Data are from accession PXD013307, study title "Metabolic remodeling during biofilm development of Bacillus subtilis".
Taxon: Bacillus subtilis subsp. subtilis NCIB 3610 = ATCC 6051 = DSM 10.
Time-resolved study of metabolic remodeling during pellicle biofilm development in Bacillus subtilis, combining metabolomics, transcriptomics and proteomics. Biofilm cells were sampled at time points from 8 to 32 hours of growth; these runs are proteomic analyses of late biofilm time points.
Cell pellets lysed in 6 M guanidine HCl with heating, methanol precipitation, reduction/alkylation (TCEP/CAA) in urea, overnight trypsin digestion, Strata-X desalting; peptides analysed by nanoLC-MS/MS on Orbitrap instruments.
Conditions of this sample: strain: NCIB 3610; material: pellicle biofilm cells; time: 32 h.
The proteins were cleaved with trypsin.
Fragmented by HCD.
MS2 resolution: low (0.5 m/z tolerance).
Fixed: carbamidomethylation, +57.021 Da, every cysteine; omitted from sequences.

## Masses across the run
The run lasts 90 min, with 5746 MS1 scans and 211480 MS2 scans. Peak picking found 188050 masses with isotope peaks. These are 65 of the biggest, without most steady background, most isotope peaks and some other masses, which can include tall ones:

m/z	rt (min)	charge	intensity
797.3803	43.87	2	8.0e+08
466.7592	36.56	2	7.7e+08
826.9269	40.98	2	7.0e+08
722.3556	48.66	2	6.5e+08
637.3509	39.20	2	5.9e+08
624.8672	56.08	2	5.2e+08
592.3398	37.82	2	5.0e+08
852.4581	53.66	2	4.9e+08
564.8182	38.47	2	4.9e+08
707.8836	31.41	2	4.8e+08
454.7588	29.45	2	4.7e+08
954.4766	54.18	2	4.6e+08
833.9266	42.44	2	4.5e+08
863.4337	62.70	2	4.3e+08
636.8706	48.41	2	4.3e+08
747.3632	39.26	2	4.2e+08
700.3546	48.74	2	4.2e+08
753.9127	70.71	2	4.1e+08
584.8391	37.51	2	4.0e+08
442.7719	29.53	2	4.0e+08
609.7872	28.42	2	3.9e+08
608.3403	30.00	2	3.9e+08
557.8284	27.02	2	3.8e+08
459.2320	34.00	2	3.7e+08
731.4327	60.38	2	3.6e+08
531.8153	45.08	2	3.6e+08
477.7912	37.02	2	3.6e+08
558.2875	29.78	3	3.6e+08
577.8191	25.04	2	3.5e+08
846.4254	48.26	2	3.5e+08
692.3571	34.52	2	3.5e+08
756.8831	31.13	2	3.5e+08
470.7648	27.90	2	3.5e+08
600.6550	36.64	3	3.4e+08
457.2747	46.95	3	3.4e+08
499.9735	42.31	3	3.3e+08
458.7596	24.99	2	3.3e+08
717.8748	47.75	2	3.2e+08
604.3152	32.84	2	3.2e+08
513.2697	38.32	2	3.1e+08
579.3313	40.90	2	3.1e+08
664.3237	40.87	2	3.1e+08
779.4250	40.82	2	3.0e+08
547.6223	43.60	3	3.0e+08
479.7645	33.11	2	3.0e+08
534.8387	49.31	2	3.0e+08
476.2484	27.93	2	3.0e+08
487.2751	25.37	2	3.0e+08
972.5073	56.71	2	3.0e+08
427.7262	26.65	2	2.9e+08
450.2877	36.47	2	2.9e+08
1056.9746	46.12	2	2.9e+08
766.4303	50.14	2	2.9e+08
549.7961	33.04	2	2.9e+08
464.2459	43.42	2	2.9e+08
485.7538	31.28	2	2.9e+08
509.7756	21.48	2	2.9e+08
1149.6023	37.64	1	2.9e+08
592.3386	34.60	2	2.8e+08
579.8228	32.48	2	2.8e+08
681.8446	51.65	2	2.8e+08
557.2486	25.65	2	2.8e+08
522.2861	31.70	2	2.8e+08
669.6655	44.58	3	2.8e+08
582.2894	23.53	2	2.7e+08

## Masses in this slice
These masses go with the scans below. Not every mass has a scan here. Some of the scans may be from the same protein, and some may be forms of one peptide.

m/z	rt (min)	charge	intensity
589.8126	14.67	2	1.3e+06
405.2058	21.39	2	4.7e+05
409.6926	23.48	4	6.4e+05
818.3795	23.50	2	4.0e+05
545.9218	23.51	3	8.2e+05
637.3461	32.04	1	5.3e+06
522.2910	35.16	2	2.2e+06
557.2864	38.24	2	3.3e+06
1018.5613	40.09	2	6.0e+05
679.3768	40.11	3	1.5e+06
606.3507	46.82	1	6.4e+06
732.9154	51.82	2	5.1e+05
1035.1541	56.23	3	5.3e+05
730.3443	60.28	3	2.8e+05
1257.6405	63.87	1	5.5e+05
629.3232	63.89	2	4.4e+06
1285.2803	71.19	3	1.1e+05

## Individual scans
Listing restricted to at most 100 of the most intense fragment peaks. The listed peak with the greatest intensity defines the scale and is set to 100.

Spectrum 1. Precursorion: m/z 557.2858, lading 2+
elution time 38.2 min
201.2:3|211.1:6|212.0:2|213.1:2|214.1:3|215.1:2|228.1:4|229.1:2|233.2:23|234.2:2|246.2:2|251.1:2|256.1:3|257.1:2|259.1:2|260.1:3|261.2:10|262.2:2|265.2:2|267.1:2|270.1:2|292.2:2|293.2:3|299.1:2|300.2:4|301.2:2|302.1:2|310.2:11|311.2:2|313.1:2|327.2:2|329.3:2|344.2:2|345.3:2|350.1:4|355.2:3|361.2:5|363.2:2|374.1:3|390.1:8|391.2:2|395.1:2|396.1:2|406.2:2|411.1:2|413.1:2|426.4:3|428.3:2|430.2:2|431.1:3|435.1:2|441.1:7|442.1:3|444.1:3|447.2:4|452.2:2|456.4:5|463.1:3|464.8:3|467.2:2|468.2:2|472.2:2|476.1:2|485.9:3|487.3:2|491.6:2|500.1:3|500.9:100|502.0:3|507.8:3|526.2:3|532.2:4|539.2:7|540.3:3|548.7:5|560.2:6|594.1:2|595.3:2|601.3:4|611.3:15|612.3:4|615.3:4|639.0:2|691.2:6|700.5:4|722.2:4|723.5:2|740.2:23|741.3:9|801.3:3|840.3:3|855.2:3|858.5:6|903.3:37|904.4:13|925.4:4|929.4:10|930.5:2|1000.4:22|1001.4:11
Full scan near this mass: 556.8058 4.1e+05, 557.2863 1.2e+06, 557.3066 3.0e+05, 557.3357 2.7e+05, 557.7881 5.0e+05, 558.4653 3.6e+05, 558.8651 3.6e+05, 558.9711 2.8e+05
Sequence: IPYEGLMYK (0.99)
Peaks accounted for: y2+ +YK 310.2, y3+ +M 441.1, y5+ +GL 611.3, y6+ +E 740.2, y7+ +Y 903.3, y8+ +P 1000.4, y8++ 500.9, b2+ +IP 211.1, b3+ +Y 374.1, b5+ +EG 560.2, y3+ 13C 442.1, y5+ 13C 612.3, y6+ 13C 741.3, y7+ 13C 904.4, y8+ 13C 1001.4

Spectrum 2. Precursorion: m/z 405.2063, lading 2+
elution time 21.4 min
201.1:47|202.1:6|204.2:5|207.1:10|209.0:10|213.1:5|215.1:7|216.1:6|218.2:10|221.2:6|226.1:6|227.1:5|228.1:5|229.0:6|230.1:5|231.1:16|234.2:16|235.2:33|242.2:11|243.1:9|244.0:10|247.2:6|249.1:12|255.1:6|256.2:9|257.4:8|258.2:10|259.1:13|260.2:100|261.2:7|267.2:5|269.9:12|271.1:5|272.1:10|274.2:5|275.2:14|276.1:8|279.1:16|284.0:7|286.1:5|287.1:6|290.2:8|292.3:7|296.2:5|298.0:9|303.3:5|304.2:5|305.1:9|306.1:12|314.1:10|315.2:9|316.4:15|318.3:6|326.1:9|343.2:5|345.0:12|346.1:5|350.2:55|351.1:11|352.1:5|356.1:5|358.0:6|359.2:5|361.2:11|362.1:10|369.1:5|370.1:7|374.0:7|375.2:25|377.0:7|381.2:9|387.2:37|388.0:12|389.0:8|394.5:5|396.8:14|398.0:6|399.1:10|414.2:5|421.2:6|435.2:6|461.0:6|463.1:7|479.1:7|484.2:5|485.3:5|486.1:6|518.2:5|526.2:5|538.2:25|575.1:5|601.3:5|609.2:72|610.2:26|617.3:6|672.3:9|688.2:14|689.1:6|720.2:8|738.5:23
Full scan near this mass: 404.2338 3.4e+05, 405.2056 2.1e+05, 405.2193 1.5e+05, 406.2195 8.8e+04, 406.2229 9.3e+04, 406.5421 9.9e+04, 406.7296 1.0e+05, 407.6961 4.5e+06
Sequence: AEAYDLK (0.90)
Peaks accounted for: y2+ +LK 260.2, y3+ +D 375.2, y4+ +Y 538.2, y5+ +A 609.2, y5++ 305.1, b2+ +AE 201.1, b3+ +A 272.1, b4+ +Y 435.2, y2-H2O+ 242.2, a3+ 244.0, y5+ 13C 610.2

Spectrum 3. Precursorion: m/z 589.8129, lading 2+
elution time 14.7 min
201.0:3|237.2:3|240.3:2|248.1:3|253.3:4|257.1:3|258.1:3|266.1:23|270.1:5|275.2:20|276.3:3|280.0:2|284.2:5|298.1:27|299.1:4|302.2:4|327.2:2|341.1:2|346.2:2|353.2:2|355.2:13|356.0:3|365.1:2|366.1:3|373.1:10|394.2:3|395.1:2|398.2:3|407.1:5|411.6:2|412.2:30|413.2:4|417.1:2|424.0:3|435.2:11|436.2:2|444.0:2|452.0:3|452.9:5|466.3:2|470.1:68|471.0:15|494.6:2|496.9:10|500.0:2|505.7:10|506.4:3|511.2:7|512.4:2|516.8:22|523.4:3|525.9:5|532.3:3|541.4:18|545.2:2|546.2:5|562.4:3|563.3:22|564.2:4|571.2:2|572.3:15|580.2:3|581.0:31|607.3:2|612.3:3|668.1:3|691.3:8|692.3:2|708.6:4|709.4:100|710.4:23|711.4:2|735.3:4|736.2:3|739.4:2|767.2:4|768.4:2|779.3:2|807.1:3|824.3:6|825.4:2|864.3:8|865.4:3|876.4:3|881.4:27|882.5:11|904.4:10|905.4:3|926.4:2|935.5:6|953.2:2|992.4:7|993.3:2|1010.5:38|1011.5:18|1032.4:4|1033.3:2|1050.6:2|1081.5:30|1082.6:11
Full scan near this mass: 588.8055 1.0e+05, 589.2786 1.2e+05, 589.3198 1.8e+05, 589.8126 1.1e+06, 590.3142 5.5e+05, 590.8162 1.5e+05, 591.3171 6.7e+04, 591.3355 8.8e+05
Sequence: none found

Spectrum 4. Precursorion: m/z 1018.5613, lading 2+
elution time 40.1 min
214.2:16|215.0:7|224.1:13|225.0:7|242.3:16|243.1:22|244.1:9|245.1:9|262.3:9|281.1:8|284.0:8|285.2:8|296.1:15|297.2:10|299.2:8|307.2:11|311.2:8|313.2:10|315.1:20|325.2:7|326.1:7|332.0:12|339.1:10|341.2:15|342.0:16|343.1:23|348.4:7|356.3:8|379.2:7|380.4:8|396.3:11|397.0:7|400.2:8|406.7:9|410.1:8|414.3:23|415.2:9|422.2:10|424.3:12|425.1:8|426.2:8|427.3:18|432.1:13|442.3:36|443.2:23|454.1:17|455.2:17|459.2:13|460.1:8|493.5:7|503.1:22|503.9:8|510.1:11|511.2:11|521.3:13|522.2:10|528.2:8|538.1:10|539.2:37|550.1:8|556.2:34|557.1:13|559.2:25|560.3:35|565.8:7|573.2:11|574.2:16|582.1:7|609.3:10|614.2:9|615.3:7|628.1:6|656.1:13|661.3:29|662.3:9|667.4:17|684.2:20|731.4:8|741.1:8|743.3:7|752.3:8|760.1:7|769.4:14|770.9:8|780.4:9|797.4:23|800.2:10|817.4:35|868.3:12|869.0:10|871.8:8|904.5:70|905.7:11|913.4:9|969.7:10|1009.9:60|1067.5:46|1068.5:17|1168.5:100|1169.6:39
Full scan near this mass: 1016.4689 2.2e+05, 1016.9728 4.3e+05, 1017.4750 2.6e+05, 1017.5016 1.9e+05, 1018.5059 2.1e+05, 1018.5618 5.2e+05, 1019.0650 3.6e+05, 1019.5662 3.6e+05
Sequence: KLTVNQLATYSGVSAAGISR (0.99)
Peaks accounted for: y4+ 432.1, y5+ +A 503.1, y6+ +A 574.2, y7+ +S 661.3, y9+ +GV 817.4, y10+ +S 904.5, y11+ +Y 1067.5, y12+ +T 1168.5, b3+ +KLT 343.1, b4+ +V 442.3, b5+ +N 556.2, b6+ +Q 684.2, b7+ +L 797.4, b8+ +A 868.3, y8-NH3+ 743.3, b2-H2O+ 224.1, b3-H2O+ 325.2, b4-H2O+ 424.3, b5-NH3+ 539.2, b6-NH3+ 667.4, b7-NH3+ 780.4, a3+ 315.1, a4+ 414.3, a7+ 769.4, p-H2O++ 1009.9, b5+ 13C 557.1, y7+ 13C 662.3, y11+ 13C 1068.5, y12+ 13C 1169.6

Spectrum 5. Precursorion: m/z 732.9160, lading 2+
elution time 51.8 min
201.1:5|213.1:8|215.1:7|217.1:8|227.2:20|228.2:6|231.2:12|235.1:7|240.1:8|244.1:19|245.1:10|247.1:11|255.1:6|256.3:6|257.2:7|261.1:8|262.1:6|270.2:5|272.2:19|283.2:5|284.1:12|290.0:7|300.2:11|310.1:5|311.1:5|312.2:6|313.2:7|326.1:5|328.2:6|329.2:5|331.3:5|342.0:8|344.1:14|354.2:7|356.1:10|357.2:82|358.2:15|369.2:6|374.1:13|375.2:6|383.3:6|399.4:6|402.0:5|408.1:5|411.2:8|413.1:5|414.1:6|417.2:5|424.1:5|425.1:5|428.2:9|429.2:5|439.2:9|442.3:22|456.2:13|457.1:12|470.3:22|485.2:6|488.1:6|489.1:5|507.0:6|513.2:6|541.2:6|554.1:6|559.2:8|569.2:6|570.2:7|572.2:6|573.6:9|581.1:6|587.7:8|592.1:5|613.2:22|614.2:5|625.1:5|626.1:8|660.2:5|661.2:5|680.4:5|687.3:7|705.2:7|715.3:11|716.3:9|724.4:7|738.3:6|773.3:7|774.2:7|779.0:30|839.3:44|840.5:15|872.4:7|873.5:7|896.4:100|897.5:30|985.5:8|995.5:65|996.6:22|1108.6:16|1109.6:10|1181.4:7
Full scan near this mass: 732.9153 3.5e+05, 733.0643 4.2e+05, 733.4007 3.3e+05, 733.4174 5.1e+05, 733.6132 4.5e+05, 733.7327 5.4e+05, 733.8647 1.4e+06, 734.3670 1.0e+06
Sequence: IGWIVGPEPVIER (0.80)
Peaks accounted for: y3+ +IER 417.2, y7+ 839.3, y8+ +G 896.4, y9+ +V 995.5, y10+ +I 1108.6, b3+ +IGW 357.2, b4+ +I 470.3, b5+ +V 569.2, a4+ 442.3, b3+ 13C 358.2, y7+ 13C 840.5, y8+ 13C 897.5, y9+ 13C 996.6, y10+ 13C 1109.6

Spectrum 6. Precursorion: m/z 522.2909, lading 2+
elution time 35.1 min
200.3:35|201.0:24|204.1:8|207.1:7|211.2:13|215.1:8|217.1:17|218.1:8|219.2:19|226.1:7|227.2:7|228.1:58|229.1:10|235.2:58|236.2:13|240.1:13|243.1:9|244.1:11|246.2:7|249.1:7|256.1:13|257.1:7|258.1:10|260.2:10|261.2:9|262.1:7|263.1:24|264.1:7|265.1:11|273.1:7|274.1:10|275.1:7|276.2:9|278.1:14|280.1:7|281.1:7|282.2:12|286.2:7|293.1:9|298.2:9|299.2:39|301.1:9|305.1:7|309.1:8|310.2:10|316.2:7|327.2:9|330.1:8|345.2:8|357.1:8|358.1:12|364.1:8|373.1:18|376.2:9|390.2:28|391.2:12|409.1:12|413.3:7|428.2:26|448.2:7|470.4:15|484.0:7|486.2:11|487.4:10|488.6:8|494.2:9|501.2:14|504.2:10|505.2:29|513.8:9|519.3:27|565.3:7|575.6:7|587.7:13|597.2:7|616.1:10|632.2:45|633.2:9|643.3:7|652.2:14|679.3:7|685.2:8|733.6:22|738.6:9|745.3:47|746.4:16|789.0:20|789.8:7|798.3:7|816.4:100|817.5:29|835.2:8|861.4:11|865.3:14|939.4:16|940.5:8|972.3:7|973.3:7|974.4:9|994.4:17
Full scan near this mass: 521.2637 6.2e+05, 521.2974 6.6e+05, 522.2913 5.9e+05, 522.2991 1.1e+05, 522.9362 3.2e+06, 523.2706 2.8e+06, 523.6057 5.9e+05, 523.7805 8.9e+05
Sequence: NLALLENEK (0.98)
Peaks accounted for: y2+ +EK 276.2, y3+ +N 390.2, y4+ +E 519.3, y4++ 260.2, y5+ +L 632.2, y6+ +L 745.3, y7+ +A 816.4, b2+ +NL 228.1, b3+ +A 299.2, y2-H2O+ 258.1, y4-H2O+ 501.2, y7-H2O+ 798.3, b2-NH3+ 211.2, b3-H2O+ 281.1, b3-NH3+ 282.2, y3-NH3+ or y6++ 373.1, y5+ 13C 633.2, y6+ 13C 746.4, y7+ 13C 817.5

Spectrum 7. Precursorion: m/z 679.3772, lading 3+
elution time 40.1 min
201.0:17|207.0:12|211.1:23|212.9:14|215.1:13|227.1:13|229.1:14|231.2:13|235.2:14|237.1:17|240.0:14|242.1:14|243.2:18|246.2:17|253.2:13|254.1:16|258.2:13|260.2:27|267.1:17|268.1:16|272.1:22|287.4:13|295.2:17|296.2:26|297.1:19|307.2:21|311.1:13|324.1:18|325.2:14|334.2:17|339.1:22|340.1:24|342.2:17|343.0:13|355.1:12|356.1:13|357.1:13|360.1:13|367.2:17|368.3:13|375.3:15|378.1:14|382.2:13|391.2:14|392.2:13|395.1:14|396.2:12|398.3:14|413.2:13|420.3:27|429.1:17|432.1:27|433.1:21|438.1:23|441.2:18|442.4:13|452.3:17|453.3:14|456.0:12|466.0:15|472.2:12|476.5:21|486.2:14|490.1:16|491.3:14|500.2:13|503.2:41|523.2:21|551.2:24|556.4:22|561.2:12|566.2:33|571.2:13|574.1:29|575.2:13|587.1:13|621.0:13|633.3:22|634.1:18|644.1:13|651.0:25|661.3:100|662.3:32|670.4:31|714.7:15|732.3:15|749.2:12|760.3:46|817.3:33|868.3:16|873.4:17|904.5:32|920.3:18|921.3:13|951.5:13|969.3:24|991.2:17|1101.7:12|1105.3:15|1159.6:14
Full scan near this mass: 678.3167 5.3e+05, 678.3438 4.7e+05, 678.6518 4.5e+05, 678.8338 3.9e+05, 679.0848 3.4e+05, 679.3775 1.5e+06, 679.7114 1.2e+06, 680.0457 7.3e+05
Same neutral mass as scan 4, in a different charge state and at about the same time. Shared peaks include that scan's b8+, y4+, y5+, y7+, y9+ and y10+.
Sequence: KLTVNQLATYSGVSAAGISR (0.99)
Peaks accounted for: y4+ 432.1, y5+ +A 503.2, y7+ +SA 661.3, y8+ +V 760.3, y9+ +G 817.3, y10+ +S 904.5, b2+ +KL 242.1, b8+ 868.3, b9-H2O+ 951.5, y7+ 13C 662.3

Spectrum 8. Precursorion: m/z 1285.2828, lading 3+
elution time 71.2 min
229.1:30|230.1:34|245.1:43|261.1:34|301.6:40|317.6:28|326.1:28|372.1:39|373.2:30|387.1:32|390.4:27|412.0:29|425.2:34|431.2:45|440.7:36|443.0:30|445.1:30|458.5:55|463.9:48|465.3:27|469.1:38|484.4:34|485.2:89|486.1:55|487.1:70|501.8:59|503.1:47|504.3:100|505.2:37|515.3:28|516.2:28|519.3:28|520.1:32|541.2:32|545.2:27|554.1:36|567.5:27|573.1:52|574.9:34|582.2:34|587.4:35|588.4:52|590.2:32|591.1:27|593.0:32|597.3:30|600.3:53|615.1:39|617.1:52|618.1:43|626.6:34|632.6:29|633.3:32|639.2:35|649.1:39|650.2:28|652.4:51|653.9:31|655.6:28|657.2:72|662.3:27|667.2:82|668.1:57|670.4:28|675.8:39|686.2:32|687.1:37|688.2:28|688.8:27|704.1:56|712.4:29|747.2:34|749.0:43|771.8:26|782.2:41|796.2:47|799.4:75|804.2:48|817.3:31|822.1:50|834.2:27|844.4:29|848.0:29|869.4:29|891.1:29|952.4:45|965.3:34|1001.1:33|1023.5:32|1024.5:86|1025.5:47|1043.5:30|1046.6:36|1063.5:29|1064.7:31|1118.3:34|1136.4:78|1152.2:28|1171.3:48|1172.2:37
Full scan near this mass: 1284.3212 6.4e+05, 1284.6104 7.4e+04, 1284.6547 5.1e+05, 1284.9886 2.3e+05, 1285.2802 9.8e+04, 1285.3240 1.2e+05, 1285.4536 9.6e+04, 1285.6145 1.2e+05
Sequence: none found

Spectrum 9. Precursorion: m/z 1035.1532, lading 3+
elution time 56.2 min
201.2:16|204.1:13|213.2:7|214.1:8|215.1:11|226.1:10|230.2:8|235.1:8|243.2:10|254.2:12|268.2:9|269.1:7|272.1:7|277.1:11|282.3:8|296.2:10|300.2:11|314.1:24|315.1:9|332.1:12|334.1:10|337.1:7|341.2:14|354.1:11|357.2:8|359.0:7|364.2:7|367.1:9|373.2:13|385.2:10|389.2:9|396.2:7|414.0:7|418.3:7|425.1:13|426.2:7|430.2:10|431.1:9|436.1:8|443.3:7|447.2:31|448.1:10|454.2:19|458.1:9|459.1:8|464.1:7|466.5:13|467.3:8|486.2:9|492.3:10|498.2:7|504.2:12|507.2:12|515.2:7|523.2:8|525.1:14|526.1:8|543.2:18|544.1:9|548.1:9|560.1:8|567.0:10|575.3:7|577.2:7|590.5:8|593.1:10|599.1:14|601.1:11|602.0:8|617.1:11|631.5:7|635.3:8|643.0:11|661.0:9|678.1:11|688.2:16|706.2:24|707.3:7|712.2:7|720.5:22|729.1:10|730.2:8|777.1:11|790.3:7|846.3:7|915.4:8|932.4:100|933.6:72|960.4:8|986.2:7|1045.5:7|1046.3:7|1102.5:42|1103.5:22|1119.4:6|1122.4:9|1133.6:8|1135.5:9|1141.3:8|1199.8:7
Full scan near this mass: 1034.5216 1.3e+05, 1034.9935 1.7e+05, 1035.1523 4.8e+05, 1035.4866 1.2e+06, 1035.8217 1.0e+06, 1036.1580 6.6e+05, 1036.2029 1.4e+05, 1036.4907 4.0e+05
Sequence: EALASAYPGVYMTGASFEGVGIPDCIDQGK (0.99)
Peaks accounted for: y2+ +GK 204.1, y3+ +Q 332.1, y4+ +D 447.2, y7++ +DCI 418.3, y8+ +P 932.4, y9+ +I 1045.5, y9++ 523.2, y10+ +G 1102.5, y23++ 1199.8, b2+ +EA 201.2, b4+ +LA 385.2, b6+ +SA 543.2, b3-H2O+ 296.2, b4-H2O+ 367.1, b5-H2O+ 454.2, b7-H2O+ 688.2, b3+ or y3-H2O+ 314.1, y21++ or b11+ 1122.4, y4+ 13C 448.1, b6+ 13C 544.1, y10+ 13C 1103.5

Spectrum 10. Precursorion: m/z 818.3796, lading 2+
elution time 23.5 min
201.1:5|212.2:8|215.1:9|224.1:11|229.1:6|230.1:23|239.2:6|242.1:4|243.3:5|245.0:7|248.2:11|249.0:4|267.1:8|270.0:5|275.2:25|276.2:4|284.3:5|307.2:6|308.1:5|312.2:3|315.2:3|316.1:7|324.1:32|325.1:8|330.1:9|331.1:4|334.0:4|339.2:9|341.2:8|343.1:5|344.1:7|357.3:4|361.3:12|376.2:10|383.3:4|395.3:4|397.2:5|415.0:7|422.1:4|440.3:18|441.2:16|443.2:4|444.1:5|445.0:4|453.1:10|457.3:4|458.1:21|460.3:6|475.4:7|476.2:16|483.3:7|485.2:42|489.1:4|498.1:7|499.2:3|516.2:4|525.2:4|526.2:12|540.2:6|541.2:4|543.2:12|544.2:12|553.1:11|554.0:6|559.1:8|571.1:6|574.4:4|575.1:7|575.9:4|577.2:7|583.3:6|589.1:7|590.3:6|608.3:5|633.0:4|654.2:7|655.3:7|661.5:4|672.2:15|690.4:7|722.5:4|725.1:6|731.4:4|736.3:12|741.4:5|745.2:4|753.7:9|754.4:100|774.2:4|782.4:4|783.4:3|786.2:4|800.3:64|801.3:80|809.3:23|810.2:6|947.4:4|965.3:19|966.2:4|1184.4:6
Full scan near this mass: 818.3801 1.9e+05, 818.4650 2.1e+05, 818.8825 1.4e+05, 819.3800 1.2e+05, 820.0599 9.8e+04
Sequence: WHESMPQYHVGHK (0.90)
Peaks accounted for: y2+ +HK 284.3, y3+ +G 341.2, y4+ +V 440.3, y5+ +H 577.2, y8+ +PQY 965.3, b2+ +WH 324.1, b3+ +E 453.1, b4+ +S 540.2, y2-NH3+ 267.1, p-H2O++ 809.3, y8+ 13C 966.2

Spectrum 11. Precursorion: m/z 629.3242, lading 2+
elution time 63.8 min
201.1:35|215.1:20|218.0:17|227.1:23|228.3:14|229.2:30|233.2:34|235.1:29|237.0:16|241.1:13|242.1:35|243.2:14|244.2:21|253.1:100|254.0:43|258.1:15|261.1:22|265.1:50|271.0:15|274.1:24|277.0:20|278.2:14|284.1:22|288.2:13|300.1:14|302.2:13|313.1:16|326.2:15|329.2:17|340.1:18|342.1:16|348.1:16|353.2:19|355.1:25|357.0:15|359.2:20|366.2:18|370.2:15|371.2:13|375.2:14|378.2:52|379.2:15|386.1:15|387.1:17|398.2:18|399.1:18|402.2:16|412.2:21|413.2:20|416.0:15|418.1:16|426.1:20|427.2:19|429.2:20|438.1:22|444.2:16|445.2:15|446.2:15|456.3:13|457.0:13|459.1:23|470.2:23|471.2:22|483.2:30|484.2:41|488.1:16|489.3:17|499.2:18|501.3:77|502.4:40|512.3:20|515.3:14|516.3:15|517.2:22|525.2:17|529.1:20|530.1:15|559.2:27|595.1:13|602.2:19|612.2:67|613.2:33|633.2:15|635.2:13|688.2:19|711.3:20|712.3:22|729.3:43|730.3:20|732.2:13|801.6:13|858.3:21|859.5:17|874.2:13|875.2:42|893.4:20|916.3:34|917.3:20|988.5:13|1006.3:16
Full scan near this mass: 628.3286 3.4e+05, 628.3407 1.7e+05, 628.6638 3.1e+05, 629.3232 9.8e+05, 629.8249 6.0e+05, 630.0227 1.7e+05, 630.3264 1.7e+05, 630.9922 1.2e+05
Sequence: AAVSDALTYLFS (0.90)
Peaks accounted for: y2+ +FS 253.1, y3+ +L 366.2, y4+ +Y 529.1, b3+ +AAV 242.1, b4+ +S 329.2, b5+ +D 444.2, b6+ +A 515.3, b8+ +LT 729.3, b5-H2O+ 426.1, b8-H2O+ 711.3, b8+ 13C 730.3

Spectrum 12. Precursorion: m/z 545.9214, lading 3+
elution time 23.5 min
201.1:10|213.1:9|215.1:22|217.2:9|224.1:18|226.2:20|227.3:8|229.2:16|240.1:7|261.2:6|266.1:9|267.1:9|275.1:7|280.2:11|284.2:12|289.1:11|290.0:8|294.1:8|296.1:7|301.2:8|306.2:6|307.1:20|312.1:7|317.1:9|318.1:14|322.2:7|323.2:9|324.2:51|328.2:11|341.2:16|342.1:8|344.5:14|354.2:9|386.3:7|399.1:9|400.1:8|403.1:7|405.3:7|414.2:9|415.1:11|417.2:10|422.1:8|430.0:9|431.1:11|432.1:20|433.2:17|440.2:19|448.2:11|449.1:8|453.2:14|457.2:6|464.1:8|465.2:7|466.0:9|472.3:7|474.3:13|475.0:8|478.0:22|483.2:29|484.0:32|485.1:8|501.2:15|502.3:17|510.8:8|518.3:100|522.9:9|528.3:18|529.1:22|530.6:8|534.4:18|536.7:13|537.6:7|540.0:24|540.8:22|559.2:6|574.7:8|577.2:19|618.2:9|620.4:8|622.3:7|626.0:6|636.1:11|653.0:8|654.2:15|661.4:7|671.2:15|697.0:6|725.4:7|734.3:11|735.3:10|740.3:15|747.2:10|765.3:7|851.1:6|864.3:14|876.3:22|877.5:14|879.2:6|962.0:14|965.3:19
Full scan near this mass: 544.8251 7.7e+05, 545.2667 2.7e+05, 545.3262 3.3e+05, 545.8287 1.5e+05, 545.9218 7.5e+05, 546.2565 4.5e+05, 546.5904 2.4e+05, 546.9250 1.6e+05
The same neutral mass as scan 10, in a different charge state and at about the same time. The peaks in common include scan 10's b2+, b3+, y2+, y3+, y4+, y5+ and y8+.
Sequence: WHESMPQYHVGHK (0.99)
Peaks accounted for: y2+ +HK 284.2, y3+ +G 341.2, y4+ +V 440.2, y5+ +H 577.2, y6+ +Y 740.3, y8+ +PQ 965.3, y8++ 483.2, y12++ 725.4, y12+++ 484.0, b2+ +WH 324.2, b3+ +E 453.2, b5+ +SM 671.2, y5-H2O+ 559.2, a2+ 296.1

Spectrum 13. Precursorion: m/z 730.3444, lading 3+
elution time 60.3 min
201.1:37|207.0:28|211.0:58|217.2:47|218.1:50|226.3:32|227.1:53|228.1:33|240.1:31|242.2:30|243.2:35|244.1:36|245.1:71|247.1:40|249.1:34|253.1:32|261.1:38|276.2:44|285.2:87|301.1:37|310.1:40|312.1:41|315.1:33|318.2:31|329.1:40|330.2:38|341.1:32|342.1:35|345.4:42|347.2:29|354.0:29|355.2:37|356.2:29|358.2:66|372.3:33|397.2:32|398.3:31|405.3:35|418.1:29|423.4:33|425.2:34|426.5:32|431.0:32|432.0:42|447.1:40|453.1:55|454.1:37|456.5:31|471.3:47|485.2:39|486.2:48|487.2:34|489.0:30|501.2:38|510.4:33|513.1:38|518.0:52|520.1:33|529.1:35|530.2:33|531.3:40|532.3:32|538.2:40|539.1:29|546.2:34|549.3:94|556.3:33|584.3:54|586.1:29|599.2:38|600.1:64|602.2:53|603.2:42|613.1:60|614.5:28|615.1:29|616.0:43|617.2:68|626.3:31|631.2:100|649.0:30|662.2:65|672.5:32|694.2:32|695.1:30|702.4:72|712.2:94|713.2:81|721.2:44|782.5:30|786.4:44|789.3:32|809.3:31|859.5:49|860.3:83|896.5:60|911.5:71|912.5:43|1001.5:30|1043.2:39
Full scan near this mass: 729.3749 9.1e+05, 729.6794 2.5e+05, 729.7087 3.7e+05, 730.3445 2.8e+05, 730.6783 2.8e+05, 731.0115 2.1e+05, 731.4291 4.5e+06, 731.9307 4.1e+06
Sequence: EDLLM[Oxidation]LDHYFSFISDEAK (0.99)
Peaks accounted for: y2+ +AK 218.1, y3+ +E 347.2, y5+ +SD 549.3, y7+ +FI 809.3, y8+ +S 896.5, y11++ +HYF 672.5, y13++ +LD 786.4, b2+ +ED 245.1, b3+ +L 358.2, b4+ +L 471.3

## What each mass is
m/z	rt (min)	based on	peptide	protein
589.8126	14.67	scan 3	unknown	-
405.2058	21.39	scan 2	AEAYDLK	rghR
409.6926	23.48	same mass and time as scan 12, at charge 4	WHESMPQYHVGHK	cgoX
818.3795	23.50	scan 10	WHESMPQYHVGHK	cgoX
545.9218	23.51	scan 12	WHESMPQYHVGHK	cgoX
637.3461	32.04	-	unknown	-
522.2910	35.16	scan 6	NLALLENEK	rghR
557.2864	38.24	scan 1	IPYEGLMYK	rghR
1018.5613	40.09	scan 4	KLTVNQLATYSGVSAAGISR	rghR
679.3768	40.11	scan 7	KLTVNQLATYSGVSAAGISR	rghR
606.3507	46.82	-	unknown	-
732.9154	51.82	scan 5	IGWIVGPEPVIER (uncertain)	-
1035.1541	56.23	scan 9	EALASAYPGVYMTGASFEGVGIPDCIDQGK	cgoX
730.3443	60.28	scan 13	EDLLM[Oxidation]LDHYFSFISDEAK	rghR
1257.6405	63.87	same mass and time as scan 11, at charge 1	AAVSDALTYLFS	cgoX
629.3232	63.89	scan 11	AAVSDALTYLFS	cgoX
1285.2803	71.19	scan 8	unknown	-

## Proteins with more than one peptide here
- Scans 1, 2, 4, 6, 7 and 13: 5 peptides of HTH-type transcriptional repressor RghR (rghR, O32236). These scans cover residues 16-35, 58-66, 90-105 and 112-129 of its 135 residues.
- Scans 9, 10, 11 and 12: 3 peptides of Coproporphyrinogen III oxidase (cgoX, P32397). These scans cover residues 409-421 and 429-470 of its 470 residues.